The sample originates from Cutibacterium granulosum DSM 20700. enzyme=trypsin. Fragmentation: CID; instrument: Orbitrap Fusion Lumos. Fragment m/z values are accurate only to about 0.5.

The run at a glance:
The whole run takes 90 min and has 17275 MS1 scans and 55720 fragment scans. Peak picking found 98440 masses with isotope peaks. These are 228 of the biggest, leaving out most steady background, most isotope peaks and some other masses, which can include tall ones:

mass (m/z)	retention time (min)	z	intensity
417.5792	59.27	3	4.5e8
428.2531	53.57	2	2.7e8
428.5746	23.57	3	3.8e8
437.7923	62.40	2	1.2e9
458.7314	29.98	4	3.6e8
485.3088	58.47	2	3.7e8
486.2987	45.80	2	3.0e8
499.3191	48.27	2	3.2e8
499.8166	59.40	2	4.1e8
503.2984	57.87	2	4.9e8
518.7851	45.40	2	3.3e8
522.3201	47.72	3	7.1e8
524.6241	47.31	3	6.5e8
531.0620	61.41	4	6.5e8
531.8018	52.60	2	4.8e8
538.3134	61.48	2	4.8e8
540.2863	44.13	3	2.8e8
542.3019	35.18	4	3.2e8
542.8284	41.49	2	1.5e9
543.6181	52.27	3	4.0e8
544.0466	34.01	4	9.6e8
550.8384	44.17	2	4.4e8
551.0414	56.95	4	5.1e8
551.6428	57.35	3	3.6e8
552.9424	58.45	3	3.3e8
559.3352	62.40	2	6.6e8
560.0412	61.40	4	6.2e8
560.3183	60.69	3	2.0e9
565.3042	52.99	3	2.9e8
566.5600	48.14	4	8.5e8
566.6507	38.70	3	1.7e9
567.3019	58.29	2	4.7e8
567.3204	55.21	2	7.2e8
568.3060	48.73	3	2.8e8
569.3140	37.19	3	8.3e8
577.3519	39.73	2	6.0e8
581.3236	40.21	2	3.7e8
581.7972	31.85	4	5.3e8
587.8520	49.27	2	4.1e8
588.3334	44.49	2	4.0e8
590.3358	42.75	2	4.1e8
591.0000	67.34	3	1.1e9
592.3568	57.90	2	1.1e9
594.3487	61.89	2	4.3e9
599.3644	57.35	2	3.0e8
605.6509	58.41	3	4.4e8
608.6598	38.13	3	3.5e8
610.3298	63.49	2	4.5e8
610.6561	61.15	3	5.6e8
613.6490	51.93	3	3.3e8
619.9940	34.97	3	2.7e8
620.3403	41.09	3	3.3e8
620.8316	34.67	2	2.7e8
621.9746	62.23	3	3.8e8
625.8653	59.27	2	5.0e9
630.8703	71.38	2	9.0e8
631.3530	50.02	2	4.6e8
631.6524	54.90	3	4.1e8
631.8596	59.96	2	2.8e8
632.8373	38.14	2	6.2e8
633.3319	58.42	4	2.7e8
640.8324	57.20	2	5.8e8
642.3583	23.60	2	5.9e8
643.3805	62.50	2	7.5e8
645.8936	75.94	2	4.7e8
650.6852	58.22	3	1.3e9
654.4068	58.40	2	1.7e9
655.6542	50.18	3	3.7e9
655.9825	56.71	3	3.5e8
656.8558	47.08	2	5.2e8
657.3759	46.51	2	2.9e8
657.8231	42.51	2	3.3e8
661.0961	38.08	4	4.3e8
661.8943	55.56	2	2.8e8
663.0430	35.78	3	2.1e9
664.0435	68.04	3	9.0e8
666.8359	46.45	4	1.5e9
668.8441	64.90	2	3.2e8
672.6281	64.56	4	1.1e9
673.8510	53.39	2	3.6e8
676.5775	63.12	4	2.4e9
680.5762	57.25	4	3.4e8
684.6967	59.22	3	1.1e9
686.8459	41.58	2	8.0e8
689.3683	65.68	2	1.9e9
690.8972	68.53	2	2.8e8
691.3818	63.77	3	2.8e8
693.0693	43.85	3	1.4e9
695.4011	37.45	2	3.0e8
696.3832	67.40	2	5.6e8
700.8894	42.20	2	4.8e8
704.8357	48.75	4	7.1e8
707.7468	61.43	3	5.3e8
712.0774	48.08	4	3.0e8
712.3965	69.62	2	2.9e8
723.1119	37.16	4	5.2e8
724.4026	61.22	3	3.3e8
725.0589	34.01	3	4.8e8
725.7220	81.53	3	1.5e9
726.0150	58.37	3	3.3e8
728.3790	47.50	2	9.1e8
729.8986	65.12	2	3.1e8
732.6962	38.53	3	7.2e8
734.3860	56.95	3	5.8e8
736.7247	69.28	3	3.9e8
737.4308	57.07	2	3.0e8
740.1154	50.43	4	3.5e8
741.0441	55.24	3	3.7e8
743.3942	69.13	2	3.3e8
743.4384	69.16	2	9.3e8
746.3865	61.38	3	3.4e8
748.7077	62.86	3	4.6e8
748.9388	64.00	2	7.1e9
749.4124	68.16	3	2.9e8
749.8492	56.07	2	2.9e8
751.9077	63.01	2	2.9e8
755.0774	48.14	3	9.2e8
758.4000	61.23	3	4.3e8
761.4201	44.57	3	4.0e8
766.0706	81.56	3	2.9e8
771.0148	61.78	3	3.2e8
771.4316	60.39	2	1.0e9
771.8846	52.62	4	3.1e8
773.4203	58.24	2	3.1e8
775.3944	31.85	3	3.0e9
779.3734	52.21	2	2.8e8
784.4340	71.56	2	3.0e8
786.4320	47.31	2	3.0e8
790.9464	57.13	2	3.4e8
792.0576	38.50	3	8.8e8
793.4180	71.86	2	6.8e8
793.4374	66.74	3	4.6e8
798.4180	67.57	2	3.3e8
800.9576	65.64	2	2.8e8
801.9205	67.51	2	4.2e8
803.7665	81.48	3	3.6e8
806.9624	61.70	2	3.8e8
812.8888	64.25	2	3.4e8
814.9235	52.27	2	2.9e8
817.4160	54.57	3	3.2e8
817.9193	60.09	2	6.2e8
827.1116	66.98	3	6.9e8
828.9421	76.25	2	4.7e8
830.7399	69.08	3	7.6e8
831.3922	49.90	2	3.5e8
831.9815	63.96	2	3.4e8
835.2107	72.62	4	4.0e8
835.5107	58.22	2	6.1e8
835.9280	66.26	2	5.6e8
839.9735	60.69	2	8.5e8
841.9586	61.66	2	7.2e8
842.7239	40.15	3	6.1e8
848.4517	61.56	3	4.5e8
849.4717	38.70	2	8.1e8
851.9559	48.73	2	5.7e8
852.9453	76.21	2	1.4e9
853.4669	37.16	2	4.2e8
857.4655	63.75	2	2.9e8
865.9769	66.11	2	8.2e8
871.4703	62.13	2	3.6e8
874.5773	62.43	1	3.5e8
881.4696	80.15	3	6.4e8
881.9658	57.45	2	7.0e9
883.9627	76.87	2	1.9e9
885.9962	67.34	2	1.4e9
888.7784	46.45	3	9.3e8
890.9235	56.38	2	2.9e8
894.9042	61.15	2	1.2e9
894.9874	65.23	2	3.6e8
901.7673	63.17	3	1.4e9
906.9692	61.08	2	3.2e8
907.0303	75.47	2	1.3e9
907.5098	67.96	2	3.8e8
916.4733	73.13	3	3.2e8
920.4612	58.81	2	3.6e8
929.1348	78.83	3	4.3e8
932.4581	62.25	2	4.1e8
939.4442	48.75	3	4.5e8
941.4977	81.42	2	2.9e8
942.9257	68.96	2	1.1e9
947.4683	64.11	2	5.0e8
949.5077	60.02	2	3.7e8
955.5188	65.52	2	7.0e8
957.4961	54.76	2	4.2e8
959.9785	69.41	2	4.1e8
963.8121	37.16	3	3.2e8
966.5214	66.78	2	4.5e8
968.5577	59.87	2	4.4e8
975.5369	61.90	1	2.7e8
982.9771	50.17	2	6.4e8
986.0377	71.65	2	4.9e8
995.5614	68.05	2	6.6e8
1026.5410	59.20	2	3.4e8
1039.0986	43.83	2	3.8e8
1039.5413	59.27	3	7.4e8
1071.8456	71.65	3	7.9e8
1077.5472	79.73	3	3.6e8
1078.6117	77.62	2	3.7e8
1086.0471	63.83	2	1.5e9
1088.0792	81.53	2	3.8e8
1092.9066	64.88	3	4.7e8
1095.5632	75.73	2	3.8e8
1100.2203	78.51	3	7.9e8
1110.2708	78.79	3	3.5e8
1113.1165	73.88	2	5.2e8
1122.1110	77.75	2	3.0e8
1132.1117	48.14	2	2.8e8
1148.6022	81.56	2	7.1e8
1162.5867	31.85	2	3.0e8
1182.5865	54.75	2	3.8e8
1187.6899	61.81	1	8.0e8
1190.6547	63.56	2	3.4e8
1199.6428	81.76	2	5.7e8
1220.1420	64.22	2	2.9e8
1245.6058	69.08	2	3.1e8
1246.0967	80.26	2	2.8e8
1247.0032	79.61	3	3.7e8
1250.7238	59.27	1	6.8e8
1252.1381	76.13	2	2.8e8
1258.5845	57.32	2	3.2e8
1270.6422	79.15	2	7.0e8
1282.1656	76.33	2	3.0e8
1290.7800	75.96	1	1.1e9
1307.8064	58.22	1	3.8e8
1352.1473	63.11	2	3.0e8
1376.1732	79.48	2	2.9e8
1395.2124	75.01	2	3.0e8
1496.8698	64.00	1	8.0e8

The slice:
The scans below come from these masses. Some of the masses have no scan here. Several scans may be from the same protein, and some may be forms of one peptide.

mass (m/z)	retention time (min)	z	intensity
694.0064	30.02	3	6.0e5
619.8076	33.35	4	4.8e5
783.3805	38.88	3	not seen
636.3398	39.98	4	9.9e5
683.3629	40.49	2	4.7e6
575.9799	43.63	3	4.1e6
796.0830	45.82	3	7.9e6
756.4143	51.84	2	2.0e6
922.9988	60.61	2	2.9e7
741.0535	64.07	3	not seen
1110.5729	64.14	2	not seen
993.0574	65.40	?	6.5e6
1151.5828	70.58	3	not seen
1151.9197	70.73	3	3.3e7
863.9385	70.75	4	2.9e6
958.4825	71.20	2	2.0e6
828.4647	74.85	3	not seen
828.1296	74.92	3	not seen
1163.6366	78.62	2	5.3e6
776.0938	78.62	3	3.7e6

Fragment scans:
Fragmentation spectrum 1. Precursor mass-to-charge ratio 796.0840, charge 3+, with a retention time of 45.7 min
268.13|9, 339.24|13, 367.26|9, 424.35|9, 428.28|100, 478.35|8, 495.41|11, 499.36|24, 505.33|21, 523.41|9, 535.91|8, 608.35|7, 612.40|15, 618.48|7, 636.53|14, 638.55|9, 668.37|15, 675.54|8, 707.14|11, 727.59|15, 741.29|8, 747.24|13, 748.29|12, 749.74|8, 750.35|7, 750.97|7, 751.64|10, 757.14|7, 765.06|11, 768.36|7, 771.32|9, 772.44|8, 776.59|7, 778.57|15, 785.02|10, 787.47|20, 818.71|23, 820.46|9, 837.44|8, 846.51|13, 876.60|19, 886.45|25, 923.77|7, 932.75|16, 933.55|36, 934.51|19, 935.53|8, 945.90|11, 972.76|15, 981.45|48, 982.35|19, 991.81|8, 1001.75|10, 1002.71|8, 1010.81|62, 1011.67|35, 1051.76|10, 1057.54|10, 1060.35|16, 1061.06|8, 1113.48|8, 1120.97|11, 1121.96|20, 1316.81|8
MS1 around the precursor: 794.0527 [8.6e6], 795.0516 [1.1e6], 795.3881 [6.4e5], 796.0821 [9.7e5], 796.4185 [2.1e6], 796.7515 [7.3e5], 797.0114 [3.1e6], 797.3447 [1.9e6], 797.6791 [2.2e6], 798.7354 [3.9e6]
Leading candidate: GPLVGVIDHGSGNLHSVC(+57.02)QALQK, 99%
Peak assignments: 747.24 y6 | 846.51 y7 | 933.55 y8 | 535.91 y9 2+ | 749.74 y14 2+ | 818.71 y15 2+ | 932.75 y17 2+ | 1010.81 y19 2+ | 1060.35 y20 2+ | 268.13 b3 | 367.26 b4 | 424.35 b5 | 523.41 b6 | 636.53 b7 | 751.64 b8 | 1316.81 b14 | 727.59 b15 2+ | 820.46 b17 2+ | 1120.97 b22 2+ | 1001.75 y19-H2O 2+ | 505.33 b6-H2O | 618.48 b7-H2O | 495.41 a6 | 771.32 b16 2+ or y22-H2O 3+ | 934.51 y8 isotope

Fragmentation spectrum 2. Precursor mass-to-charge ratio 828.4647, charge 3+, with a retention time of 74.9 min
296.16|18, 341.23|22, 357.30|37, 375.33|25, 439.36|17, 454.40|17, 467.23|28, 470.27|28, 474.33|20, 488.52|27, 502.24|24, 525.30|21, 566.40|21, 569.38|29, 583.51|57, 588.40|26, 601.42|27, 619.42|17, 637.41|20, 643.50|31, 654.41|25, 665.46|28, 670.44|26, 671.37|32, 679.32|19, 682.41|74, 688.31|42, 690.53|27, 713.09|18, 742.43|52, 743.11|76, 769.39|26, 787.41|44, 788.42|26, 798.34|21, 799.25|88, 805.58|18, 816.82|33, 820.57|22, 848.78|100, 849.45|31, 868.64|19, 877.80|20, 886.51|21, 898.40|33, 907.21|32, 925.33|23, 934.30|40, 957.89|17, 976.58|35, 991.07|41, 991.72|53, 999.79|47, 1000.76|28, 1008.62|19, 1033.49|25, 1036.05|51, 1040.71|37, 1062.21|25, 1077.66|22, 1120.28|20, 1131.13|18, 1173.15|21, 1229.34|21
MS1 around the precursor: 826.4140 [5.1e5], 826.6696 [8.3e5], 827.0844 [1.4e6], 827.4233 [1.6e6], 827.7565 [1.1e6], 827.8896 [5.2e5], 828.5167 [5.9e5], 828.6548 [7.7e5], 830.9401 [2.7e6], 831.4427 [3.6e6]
Leading candidate: MLSAVDAVVLPGVGALGTAMANLRR with an M+1 precursor, 70% / MLSAVDAVVLPGVGALGTAMAN(+0.98)LRR, 15%
Deamidation and a 13C precursor both add about 1 Da.
Peak assignments (first sequence): 665.46 y13 2+ | 799.25 y16 2+ | 848.78 y17 2+ | 898.40 y18 2+ | 991.07 y20 2+ | 1040.71 y21 2+ | 502.24 b5 | 688.31 b7 | 787.41 b8 | 886.51 b9 | 999.79 b10 | 769.39 b8-H2O | 474.33 a5 | 742.43 y15 2+ or y6-H2O | 788.42 b8 isotope | 1000.76 b10 isotope

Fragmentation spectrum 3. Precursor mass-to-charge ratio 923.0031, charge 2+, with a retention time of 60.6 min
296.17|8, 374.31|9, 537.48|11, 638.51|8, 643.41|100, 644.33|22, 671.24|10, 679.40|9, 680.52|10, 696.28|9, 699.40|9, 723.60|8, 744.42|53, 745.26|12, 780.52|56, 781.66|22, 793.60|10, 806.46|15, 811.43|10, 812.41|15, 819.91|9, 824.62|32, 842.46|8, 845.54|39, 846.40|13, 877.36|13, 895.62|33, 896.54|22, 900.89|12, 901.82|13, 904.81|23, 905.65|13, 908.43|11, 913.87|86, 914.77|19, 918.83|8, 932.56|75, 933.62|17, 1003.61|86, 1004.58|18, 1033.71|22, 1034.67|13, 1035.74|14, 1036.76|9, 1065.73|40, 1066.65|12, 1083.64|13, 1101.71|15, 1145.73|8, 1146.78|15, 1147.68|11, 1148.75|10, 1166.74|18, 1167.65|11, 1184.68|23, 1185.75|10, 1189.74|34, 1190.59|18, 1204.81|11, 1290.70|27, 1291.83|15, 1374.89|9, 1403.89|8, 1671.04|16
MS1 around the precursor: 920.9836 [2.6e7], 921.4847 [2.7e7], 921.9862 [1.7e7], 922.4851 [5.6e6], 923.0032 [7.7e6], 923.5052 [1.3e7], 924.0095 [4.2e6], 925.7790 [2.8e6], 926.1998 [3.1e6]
Leading candidate: LGLGTLTWASTTPTAQAR, 99%
Peak assignments: 374.31 y3 | 643.41 y6 | 744.42 y7 | 845.54 y8 | 932.56 y9 | 1003.61 y10 | 1189.74 y11 | 1290.70 y12 | 1403.89 y13 | 842.46 b8 | 1101.71 b11 | 1671.04 b17 | 537.48 b6-H2O | 638.51 b7-H2O | 824.62 b8-H2O | 895.62 b9-H2O | 1083.64 b11-H2O | 1184.68 b12-H2O | 913.87 parent-H2O 2+ | 644.33 y6 isotope | 745.26 y7 isotope | 846.40 y8 isotope | 896.54 b9-H2O isotope | 933.62 y9 isotope | 1004.58 y10 isotope | 1185.75 b12-H2O isotope | 1190.59 y11 isotope | 1291.83 y12 isotope

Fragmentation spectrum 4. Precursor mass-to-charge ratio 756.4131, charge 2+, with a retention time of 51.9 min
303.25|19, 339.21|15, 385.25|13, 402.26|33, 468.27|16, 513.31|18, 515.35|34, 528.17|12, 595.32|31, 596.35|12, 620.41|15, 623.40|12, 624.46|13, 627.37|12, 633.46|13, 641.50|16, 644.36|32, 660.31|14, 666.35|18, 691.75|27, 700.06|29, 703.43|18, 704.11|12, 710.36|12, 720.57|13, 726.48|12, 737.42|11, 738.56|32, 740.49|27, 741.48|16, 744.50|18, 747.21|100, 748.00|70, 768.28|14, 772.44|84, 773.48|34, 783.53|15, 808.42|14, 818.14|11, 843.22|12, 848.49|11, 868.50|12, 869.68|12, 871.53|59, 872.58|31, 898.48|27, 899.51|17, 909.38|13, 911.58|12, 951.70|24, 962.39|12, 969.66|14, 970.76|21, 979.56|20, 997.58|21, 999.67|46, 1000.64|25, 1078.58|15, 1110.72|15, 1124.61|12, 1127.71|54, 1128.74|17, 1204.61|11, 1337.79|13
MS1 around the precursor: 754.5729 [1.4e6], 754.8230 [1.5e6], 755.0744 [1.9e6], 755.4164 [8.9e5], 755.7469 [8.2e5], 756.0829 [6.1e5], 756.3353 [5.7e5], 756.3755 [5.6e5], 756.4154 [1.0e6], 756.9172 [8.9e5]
Leading candidate: IN(+0.98)GVQQVQELVQR, 95%
Peak assignments: 303.25 y2 | 402.26 y3 | 515.35 y4 | 644.36 y5 | 772.44 y6 | 871.53 y7 | 999.67 y8 | 1127.71 y9 | 700.06 y12 2+ | 385.25 b4 | 513.31 b5 | 641.50 b6 | 740.49 b7 | 868.50 b8 | 997.58 b9 | 1337.79 b12 | 627.37 y5-NH3 | 623.40 b6-H2O | 979.56 b9-H2O | 1110.72 b10 or y9-NH3 | 747.21 parent-H2O 2+ | 741.48 b7 isotope | 773.48 y6 isotope | 872.58 y7 isotope | 1000.64 y8 isotope | 1128.74 y9 isotope

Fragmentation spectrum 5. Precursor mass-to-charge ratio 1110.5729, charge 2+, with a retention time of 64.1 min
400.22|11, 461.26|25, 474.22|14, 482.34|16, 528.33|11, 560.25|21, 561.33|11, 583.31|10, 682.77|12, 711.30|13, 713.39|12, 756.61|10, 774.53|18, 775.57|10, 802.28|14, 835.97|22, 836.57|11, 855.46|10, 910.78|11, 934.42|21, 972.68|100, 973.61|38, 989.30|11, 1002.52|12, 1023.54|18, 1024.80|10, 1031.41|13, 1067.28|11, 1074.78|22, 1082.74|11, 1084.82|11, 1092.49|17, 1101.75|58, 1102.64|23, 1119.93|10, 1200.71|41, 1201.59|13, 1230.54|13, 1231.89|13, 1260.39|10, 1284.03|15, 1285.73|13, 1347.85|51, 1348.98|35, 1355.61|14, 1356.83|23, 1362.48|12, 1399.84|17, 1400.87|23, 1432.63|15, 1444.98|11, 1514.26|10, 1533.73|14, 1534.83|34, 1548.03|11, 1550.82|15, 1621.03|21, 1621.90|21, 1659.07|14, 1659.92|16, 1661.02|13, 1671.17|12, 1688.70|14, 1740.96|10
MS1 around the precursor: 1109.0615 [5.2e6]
Leading candidate: AASQELSWFVEPYLAQKPR, 99%
Peak assignments: 400.22 y3 | 528.33 y4 | 972.68 y8 | 1200.71 y10 | 1347.85 y11 | 1621.03 y13 | 583.31 b6-NH3 | 855.46 b8-H2O | 1002.52 b9-H2O | 973.61 y8 isotope | 1201.59 y10 isotope | 1348.98 y11 isotope

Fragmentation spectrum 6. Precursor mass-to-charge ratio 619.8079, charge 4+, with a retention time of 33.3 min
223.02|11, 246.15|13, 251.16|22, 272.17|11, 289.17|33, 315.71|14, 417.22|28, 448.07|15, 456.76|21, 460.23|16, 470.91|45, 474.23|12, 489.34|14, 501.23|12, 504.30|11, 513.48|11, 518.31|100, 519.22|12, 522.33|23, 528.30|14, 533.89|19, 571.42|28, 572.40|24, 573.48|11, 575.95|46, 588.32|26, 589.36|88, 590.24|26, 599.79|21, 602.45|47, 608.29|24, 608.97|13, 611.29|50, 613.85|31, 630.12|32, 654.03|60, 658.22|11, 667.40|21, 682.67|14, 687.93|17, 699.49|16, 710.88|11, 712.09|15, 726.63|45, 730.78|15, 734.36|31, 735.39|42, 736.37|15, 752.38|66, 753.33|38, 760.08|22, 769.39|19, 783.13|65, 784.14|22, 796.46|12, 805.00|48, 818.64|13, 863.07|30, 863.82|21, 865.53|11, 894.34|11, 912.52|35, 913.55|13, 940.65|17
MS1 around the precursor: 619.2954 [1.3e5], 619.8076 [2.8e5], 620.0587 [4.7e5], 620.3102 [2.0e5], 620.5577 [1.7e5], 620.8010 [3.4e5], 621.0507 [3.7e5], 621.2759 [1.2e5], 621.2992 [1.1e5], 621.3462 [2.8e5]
Leading candidate: KVHPHLIDPPSDDIC(+57.02)YATQNR, 99%
Peak assignments: 289.17 y2 | 417.22 y3 | 518.31 y4 | 589.36 y5 | 752.38 y6 | 912.52 y7 | 456.76 y7 2+ | 513.48 y8 2+ | 940.65 b8 | 470.91 b8 2+ | 611.29 b11 2+ | 726.63 b13 2+ | 783.13 b14 2+ | 863.07 b15 2+ | 575.95 b15 3+ | 630.12 b16 3+ | 654.03 b17 3+ | 272.17 y2-NH3 | 501.23 y4-NH3 | 519.22 y4 isotope | 590.24 y5 isotope | 753.33 y6 isotope | 913.55 y7 isotope

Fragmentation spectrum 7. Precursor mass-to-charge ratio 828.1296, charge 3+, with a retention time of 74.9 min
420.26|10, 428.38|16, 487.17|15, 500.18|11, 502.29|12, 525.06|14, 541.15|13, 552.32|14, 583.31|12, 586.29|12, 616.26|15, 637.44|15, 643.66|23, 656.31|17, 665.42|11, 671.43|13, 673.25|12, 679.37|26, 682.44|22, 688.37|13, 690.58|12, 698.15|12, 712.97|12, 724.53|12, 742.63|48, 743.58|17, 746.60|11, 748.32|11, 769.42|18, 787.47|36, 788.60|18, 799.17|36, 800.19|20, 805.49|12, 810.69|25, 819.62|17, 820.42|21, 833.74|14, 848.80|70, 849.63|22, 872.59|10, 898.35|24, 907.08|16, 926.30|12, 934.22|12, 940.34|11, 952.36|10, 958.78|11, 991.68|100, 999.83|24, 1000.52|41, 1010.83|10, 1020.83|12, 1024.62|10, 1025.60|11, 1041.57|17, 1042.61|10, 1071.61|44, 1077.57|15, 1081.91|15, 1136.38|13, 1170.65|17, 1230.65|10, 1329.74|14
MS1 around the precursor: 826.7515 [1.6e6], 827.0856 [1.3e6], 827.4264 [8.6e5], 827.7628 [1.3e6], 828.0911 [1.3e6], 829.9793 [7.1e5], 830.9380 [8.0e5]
Leading candidate: MLSAVDAVVLPGVGALGTAMANLRR, 80% / something unlisted, 20%
Peak assignments: 1230.65 y12 | 1329.74 y13 | 665.42 y13 2+ | 742.63 y15 2+ | 799.17 y16 2+ | 848.80 y17 2+ | 898.35 y18 2+ | 502.29 b5 | 688.37 b7 | 787.47 b8 | 769.42 b8-H2O | 788.60 b8 isotope

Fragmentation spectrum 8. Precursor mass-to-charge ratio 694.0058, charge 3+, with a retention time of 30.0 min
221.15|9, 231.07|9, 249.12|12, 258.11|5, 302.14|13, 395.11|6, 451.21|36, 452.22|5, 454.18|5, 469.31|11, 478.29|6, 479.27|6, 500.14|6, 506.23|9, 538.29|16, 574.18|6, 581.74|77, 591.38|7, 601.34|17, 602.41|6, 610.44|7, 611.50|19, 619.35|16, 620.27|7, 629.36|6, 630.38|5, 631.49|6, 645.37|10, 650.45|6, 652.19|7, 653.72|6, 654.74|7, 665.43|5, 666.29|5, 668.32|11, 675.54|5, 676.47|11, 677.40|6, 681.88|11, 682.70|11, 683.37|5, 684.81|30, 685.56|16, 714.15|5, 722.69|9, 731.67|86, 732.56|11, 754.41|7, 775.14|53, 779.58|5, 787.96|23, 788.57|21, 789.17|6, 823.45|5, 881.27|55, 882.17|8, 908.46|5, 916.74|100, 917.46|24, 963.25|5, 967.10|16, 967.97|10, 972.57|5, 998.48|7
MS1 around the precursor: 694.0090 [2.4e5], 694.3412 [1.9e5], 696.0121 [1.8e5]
Leading candidate: FTAWLPHTQTGSTNPHER, 99%
Peak assignments: 538.29 y4 | 652.19 y5 | 998.48 y9 | 682.70 y12 2+ | 731.67 y13 2+ | 787.96 y14 2+ | 881.27 y15 2+ | 916.74 y16 2+ | 611.50 y16 3+ | 967.10 y17 2+ | 645.37 y17 3+ | 249.12 b2 | 506.23 b4 | 619.35 b5 | 823.45 y7-NH3 | 231.07 b2-H2O | 302.14 b3-H2O | 601.34 b5-H2O | 221.15 a2 or y3 2+ | 602.41 b5-H2O isotope | 620.27 b5 isotope

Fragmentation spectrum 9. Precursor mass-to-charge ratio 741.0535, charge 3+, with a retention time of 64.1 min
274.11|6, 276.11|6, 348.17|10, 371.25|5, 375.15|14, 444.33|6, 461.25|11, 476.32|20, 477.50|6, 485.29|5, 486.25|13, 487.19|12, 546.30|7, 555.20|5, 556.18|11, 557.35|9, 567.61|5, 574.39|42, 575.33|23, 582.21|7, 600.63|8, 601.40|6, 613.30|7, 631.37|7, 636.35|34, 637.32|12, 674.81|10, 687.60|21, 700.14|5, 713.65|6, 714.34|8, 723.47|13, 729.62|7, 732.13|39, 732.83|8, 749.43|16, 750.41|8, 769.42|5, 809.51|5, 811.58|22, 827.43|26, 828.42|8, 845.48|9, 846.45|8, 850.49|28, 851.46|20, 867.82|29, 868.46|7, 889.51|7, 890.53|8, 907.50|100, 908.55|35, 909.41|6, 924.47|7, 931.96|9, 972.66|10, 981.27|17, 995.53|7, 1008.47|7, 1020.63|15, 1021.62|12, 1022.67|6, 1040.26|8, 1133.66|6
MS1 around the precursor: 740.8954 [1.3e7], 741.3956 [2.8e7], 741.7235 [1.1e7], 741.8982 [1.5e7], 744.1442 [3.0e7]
Leading candidate: no confident match

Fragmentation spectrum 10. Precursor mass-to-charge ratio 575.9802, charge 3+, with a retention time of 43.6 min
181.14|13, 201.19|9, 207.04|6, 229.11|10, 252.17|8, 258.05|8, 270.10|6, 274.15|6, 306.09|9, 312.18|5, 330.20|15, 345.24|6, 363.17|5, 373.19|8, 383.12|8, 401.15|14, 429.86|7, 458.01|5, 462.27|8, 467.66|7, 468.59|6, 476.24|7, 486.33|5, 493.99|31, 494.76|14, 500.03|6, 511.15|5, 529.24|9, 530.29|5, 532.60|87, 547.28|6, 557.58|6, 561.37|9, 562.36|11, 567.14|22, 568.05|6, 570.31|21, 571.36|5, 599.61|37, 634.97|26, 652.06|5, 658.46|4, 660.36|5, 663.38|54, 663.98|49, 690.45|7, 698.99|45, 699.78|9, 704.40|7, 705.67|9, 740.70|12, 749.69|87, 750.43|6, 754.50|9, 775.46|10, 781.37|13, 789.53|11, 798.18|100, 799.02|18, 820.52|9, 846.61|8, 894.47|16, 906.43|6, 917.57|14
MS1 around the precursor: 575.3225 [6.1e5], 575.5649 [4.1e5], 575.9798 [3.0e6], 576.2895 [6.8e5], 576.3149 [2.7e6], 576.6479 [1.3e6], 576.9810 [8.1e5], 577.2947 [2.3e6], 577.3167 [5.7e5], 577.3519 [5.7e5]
Leading candidate: MPTAGAGGLIAFNRPPR, 90%
Peak assignments: 599.61 y11 2+ | 634.97 y12 2+ | 663.38 y13 2+ | 698.99 y14 2+ | 749.69 y15 2+ | 798.18 y16 2+ | 532.60 y16 3+ | 229.11 b2 | 330.20 b3 | 401.15 b4 | 529.24 b6 | 312.18 b3-H2O | 383.12 b4-H2O | 511.15 b6-H2O | 201.19 a2 or b4 2+ | 570.31 parent-H2O 3+

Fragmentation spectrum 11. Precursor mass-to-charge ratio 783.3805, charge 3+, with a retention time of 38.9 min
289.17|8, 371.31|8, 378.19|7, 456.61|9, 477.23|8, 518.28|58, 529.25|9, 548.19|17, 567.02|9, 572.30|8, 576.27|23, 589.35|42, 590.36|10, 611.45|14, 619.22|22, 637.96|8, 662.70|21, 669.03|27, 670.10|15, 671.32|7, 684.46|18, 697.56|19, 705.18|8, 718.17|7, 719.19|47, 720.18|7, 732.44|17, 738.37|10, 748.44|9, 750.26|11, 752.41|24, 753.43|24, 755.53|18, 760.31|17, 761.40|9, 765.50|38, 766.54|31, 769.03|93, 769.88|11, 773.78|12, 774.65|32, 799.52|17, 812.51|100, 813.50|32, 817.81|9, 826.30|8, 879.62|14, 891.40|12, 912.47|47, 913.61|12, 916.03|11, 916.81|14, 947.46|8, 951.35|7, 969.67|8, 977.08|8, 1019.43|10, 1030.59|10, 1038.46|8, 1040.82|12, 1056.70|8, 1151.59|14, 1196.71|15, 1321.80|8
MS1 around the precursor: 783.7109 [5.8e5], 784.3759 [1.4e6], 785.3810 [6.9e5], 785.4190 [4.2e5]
Against scan 6, this peptide measures about 128.08 Da lighter. Shared peaks include that scan's y2, y4, y5, y6 and y7. Moved by the same mass, divided by the ion's charge: that scan's b8 to 812.51 (b7 here), b14 2+ to 719.19 (b13 2+ here).
Leading candidate: VHPHLIDPPSDDIC(+57.02)YATQNR, 90%
Peak assignments: 289.17 y2 | 518.28 y4 | 589.35 y5 | 752.41 y6 | 912.47 y7 | 769.03 y13 2+ | 826.30 y14 2+ | 1056.70 y18 2+ | 697.56 b6 | 812.51 b7 | 719.19 b13 2+ | 916.03 b16 2+ | 1030.59 b18 2+ | 572.30 y5-NH3 | 662.70 b12 2+ or y11-H2O 2+ | 590.36 y5 isotope | 813.50 b7 isotope | 913.61 y7 isotope

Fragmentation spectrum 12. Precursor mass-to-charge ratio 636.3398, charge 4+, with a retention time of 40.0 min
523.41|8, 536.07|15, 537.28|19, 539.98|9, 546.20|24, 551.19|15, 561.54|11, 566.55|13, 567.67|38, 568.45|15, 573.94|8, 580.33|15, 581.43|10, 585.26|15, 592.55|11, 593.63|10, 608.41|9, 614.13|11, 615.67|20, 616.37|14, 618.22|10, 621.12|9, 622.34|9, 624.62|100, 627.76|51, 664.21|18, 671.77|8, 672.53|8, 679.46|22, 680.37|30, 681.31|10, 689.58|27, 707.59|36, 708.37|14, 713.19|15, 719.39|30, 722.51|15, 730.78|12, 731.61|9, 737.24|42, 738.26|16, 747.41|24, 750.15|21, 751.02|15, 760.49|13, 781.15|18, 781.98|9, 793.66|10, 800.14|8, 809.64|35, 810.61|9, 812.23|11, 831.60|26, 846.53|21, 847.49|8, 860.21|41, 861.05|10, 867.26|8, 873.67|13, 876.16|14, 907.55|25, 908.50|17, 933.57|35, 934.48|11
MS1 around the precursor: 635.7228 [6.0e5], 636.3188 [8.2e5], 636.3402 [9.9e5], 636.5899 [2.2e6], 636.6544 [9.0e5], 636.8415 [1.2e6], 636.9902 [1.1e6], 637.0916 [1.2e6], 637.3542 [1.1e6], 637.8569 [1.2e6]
Against scan 1, this peptide measures about 156.10 Da heavier. The peaks in common include that scan's y6, y7, y8 and y14 2+. Shifted by that mass: that scan's b4 to 523.41 (b5 here), b5 to 580.33 (b6 here), b6 to 679.46 (b7 here), b8 to 907.55 (b9 here).
Leading candidate: RGPLVGVIDHGSGNLHSVC(+57.02)QALQK, 99%
Peak assignments: 747.41 y6 | 846.53 y7 | 933.57 y8 | 750.15 y14 2+ | 876.16 y16 2+ | 523.41 b5 | 580.33 b6 | 679.46 b7 | 907.55 b9 | 680.37 b14 2+ | 737.24 b15 2+ | 719.39 b21 3+ | 847.49 y7 isotope | 908.50 b9 isotope | 934.48 y8 isotope

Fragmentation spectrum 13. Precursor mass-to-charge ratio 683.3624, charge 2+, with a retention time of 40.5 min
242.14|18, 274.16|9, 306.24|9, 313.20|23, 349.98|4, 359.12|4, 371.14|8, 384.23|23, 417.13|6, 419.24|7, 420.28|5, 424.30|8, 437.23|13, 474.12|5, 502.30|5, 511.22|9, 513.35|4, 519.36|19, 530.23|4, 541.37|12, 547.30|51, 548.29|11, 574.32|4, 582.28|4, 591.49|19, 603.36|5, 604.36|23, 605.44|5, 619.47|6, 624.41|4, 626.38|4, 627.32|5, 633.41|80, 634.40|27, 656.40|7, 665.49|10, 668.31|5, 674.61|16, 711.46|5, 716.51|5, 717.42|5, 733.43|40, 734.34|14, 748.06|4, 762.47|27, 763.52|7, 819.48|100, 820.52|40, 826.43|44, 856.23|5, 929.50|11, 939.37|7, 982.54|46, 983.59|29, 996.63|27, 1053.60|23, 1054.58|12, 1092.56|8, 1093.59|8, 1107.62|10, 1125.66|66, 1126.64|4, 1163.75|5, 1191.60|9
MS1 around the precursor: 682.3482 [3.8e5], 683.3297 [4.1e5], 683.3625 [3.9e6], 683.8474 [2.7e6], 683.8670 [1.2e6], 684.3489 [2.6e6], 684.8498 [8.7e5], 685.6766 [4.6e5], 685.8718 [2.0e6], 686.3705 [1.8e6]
Leading candidate: ALQAYGEPVYVR, 99%
Peak assignments: 274.16 y2 | 437.23 y3 | 633.41 y5 | 762.47 y6 | 819.48 y7 | 982.54 y8 | 1053.60 y9 | 591.49 y10 2+ | 313.20 b3 | 384.23 b4 | 547.30 b5 | 604.36 b6 | 733.43 b7 | 929.50 b9 | 1092.56 b10 | 1191.60 b11 | 419.24 y3-H2O | 530.23 b5-NH3 | 716.51 b7-NH3 | 519.36 a5 or y4-NH3 | 674.61 parent-H2O 2+ | 548.29 b5 isotope | 605.44 b6 isotope | 634.40 y5 isotope | 734.34 b7 isotope | 763.52 y6 isotope | 820.52 y7 isotope | 983.59 y8 isotope | 1054.58 y9 isotope

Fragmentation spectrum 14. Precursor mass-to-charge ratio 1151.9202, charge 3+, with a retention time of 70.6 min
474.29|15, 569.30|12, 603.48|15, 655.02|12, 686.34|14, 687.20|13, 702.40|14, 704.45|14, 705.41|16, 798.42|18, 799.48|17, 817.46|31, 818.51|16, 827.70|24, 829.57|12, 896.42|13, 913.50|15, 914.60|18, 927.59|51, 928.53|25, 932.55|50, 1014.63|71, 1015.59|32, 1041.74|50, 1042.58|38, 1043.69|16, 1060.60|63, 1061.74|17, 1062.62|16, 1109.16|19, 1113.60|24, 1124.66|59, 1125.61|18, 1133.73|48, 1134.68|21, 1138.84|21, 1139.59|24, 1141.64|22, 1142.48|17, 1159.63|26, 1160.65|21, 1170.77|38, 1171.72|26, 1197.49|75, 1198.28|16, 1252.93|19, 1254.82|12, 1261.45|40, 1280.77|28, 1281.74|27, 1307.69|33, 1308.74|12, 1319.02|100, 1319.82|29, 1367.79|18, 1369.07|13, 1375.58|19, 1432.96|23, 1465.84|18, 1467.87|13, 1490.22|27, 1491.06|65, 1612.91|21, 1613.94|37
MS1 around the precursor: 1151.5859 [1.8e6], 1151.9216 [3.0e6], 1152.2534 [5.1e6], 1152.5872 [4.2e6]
Leading candidate: GAVFVDDLDQVPDGSLVIFSAHGVSPQVQQEAK with an M+1 precursor, 85% / GAVFVDDLDQ(+0.98)VPDGSLVIFSAHGVSPQVQQEAK, 5%
Deamidation and a 13C precursor both add about 1 Da.
Peak assignments (first sequence): 603.48 y5 | 702.40 y6 | 927.59 y8 | 1014.63 y9 | 1113.60 y10 | 1307.69 y12 | 1465.84 y14 | 1612.91 y15 | 1041.74 y20 2+ | 1197.49 y23 2+ | 1261.45 y24 2+ | 1319.02 y25 2+ | 1375.58 y26 2+ | 1432.96 y27 2+ | 1109.16 y31 3+ | 474.29 b5 | 704.45 b7 | 817.46 b8 | 932.55 b9 | 1060.60 b10 | 1159.63 b11 | 1138.84 y22-H2O 2+ | 914.60 b9-H2O | 1141.64 b11-H2O | 1254.82 b25-H2O 2+ | 686.34 b7-H2O or b13 2+ | 1170.77 y11 or b23 2+ | 1490.22 y28 2+ or b29 2+ | 818.51 b8 isotope | 928.53 y8 isotope | 1015.59 y9 isotope | 1061.74 b10 isotope | 1142.48 b11-H2O isotope | 1160.65 b11 isotope | 1308.74 y12 isotope

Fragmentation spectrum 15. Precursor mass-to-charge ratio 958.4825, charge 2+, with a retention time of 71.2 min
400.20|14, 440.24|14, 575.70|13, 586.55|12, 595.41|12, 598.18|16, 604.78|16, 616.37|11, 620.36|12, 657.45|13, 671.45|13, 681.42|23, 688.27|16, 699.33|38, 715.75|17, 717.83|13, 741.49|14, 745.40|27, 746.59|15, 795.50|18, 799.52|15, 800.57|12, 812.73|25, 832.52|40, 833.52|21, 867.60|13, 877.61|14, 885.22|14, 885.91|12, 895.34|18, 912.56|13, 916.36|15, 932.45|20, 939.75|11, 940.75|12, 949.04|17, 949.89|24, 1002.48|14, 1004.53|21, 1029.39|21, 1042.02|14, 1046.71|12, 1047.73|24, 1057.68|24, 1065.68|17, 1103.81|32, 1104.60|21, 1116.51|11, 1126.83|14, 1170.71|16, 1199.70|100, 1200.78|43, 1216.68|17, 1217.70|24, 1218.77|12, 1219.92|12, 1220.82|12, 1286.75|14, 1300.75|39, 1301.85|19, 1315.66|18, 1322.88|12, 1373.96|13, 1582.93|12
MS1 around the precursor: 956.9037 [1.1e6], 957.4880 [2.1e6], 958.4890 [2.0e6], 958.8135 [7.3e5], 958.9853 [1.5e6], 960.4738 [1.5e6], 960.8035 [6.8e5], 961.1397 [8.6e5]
Leading candidate: AGEGLGMTPAQVALC(+57.02)WVR, 50% / something unlisted, 50%
Peak assignments: 620.36 y4 | 1199.70 y10 | 1300.75 y11 | 616.37 b7 | 598.18 b7-H2O | 699.33 b8-H2O | 400.20 a5 | 1200.78 y10 isotope | 1301.85 y11 isotope

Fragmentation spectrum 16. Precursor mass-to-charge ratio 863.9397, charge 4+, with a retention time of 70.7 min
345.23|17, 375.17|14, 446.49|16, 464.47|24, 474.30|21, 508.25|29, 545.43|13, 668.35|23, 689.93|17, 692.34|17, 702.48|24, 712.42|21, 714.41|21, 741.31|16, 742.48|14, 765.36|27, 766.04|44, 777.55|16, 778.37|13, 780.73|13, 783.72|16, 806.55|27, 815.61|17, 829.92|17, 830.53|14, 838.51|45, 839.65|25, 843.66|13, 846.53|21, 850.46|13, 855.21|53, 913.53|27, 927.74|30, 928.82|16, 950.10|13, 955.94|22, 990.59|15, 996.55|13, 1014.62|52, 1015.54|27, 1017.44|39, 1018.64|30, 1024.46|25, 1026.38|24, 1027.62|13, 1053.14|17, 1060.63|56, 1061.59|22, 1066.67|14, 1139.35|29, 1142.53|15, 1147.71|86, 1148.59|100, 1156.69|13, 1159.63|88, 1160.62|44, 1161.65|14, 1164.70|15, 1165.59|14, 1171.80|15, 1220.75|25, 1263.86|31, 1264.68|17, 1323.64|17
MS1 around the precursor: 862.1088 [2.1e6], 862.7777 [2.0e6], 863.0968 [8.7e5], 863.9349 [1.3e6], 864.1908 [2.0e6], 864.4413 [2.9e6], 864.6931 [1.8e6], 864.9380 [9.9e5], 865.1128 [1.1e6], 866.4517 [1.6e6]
Leading candidate: GAVFVDDLDQVPDGSLVIFSAHGVSPQVQQEAK, 90%
Peak assignments: 702.48 y6 | 830.53 y7 | 464.47 y8 2+ | 1014.62 y9 | 689.93 y13 2+ | 1147.71 y22 2+ | 474.30 b5 | 1060.63 b10 | 1159.63 b11 | 1263.86 b25 2+ | 996.55 y9-H2O | 1142.53 b11-NH3 or b22 2+ | 1015.54 y9 isotope | 1061.59 b10 isotope | 1160.62 b11 isotope

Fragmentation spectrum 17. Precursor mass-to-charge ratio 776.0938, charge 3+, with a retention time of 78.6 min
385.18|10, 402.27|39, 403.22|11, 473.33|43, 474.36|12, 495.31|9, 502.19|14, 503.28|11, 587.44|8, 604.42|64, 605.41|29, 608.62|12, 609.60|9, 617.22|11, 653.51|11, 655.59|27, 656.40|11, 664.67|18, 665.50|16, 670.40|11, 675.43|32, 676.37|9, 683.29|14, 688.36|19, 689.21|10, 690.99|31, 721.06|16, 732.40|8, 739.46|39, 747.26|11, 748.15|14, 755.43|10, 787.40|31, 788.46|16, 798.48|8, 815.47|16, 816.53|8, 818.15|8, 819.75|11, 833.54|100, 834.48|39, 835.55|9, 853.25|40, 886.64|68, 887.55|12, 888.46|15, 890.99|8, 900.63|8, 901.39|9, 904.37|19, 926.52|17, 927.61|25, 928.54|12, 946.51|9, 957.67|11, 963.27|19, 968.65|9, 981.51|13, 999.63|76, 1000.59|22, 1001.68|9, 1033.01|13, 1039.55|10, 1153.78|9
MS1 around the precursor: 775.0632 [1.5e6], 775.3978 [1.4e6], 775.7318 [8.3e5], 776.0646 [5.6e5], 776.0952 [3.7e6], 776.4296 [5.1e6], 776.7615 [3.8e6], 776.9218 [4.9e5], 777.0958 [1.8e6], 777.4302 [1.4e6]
Leading candidate: MLSAVDAVVLPGVGALGTAMANLR, 99%
Peak assignments: 402.27 y3 | 473.33 y4 | 604.42 y5 | 675.43 y6 | 833.54 y8 | 946.51 y9 | 664.67 y14 2+ | 721.06 y15 2+ | 688.36 b7 | 787.40 b8 | 886.64 b9 | 999.63 b10 | 1153.78 b12 | 690.99 b15 2+ | 927.61 b20 2+ | 963.27 b21 2+ | 815.47 y8-H2O | 670.40 b7-H2O | 853.25 b19-H2O 2+ | 655.59 b14 2+ or y14-H2O 2+ | 474.36 y4 isotope | 605.41 y5 isotope | 676.37 y6 isotope | 689.21 b7 isotope | 788.46 b8 isotope | 816.53 y8-H2O isotope | 834.48 y8 isotope | 887.55 b9 isotope

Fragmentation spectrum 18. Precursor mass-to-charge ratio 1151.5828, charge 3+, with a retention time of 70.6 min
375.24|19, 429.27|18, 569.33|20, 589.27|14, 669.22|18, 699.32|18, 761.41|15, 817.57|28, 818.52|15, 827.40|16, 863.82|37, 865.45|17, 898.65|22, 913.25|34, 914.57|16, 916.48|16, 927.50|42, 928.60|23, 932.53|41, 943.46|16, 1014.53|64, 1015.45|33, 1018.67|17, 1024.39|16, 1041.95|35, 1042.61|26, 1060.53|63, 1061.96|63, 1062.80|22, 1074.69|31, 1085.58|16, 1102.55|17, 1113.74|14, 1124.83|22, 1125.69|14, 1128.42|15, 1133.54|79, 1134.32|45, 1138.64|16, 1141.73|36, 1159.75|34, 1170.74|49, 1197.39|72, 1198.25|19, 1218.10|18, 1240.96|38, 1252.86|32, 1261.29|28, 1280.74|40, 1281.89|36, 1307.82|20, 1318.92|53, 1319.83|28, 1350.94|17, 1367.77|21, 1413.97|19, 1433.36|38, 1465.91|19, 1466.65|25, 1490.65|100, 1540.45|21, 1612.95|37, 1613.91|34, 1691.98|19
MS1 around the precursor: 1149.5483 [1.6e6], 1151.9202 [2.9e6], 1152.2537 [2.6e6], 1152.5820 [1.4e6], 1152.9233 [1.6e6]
The same neutral mass as scan 16, in a different charge state and at about the same time. Recurring here: scan 16's b10, b11 and y9.
Leading candidate: GAVFVDDLDQVPDGSLVIFSAHGVSPQVQQEAK, 99%
Peak assignments: 927.50 y8 | 1014.53 y9 | 1113.74 y10 | 1170.74 y11 | 1307.82 y12 | 1465.91 y14 | 1612.95 y15 | 863.82 y16 2+ | 913.25 y17 2+ | 1041.95 y20 2+ | 1197.39 y23 2+ | 1261.29 y24 2+ | 1318.92 y25 2+ | 1490.65 y28 2+ | 375.24 b4 | 589.27 b6 | 817.57 b8 | 932.53 b9 | 1060.53 b10 | 1159.75 b11 | 1138.64 y22-H2O 2+ | 914.57 b9-H2O | 1042.61 b10-H2O | 818.52 b8 isotope | 928.60 y8 isotope | 1015.45 y9 isotope | 1613.91 y15 isotope

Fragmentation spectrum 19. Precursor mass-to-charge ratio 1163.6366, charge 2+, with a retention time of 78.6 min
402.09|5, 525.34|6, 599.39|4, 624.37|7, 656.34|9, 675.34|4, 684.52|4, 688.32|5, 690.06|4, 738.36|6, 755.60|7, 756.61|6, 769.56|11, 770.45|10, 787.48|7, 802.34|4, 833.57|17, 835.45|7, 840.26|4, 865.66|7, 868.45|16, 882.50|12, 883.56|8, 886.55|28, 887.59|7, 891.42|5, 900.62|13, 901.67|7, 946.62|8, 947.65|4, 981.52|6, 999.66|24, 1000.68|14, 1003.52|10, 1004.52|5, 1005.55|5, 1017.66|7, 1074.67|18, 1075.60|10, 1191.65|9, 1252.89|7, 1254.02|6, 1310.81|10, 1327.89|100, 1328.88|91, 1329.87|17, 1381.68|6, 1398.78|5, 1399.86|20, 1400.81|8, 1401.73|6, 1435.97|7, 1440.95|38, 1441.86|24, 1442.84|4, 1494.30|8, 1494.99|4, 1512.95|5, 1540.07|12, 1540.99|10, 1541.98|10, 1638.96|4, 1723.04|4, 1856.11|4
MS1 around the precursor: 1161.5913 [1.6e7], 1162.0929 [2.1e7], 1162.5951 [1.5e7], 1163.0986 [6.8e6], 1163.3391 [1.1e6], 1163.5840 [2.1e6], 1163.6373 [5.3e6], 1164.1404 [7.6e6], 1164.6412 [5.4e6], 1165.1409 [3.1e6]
The same neutral mass as scan 17, at another charge and at about the same time. Recurring here: scan 17's b7, b8, b9, b10, y6, y8 and y9.
Leading candidate: MLSAVDAVVLPGVGALGTAMANLR, 90%
Peak assignments: 675.34 y6 | 833.57 y8 | 946.62 y9 | 1017.66 y10 | 1074.67 y11 | 1327.89 y14 | 1440.95 y15 | 1540.07 y16 | 1638.96 y17 | 688.32 b7 | 787.48 b8 | 886.55 b9 | 999.66 b10 | 1252.89 b13 | 1723.04 b19 | 1310.81 y14-NH3 | 599.39 b6-H2O | 769.56 b8-H2O | 868.45 b9-H2O | 981.52 b10-H2O | 887.59 b9 isotope | 947.65 y9 isotope | 1075.60 y11 isotope | 1254.02 b13 isotope | 1328.88 y14 isotope | 1441.86 y15 isotope | 1540.99 y16 isotope

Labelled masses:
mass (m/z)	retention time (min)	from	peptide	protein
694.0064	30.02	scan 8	FTAWLPHTQTGSTNPHER	FHA domain-containing protein (U1F6H3)
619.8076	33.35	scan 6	KVHPHLIDPPSDDIC(+57.02)YATQNR	ispH
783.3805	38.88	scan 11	VHPHLIDPPSDDIC(+57.02)YATQNR	ispH
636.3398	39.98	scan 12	RGPLVGVIDHGSGNLHSVC(+57.02)QALQK	hisH
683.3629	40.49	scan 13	ALQAYGEPVYVR	ispH
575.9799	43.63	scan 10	MPTAGAGGLIAFNRPPR	FHA domain-containing protein (U1F6H3)
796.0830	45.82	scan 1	GPLVGVIDHGSGNLHSVC(+57.02)QALQK	hisH
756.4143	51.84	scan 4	IN(+0.98)GVQQVQELVQR	hisH
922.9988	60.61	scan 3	LGLGTLTWASTTPTAQAR	Aldo/keto reductase (U1F7N3)
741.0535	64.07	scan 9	no label	-
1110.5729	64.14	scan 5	AASQELSWFVEPYLAQKPR	Aldo/keto reductase (U1F7N3)
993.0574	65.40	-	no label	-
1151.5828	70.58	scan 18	GAVFVDDLDQVPDGSLVIFSAHGVSPQVQQEAK	ispH
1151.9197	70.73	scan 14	GAVFVDDLDQVPDGSLVIFSAHGVSPQVQQEAK with an M+1 precursor	ispH
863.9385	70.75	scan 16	GAVFVDDLDQVPDGSLVIFSAHGVSPQVQQEAK	ispH
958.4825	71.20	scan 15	AGEGLGMTPAQVALC(+57.02)WVR (only a guess)	Aldo/keto reductase (U1F7N3), if the peptide is right
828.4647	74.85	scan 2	MLSAVDAVVLPGVGALGTAMANLRR with an M+1 precursor (uncertain)	hisH
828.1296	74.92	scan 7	MLSAVDAVVLPGVGALGTAMANLRR (uncertain)	hisH, if the peptide is right
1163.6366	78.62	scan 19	MLSAVDAVVLPGVGALGTAMANLR	hisH
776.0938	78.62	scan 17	MLSAVDAVVLPGVGALGTAMANLR	hisH

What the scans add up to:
- Scans 1, 2, 4, 12, 17 and 19: 5 peptides of Imidazole glycerol phosphate synthase subunit HisH (hisH, A0A9X5LUY4). These scans cover residues 5-28 and 41-78 of its 262 residues. Scan 7 may belong here too.
- Scans 3 and 5: 2 peptides of Aldo/keto reductase (H641_08555, U1F7N3). These scans cover residues 16-33 and 227-245 of its 330 residues. Scan 15 may belong here too.
- Scans 6, 11, 13, 14, 16 and 18: 4 peptides of 4-hydroxy-3-methylbut-2-enyl diphosphate reductase (ispH, A0A9X5LTW0). These scans cover residues 30-41, 58-90 and 185-205 of its 322 residues.
- Scans 8 and 10: 2 peptides of FHA domain-containing protein (H641_09763, U1F6H3). These scans cover residues 90-106 and 335-352 of its 484 residues.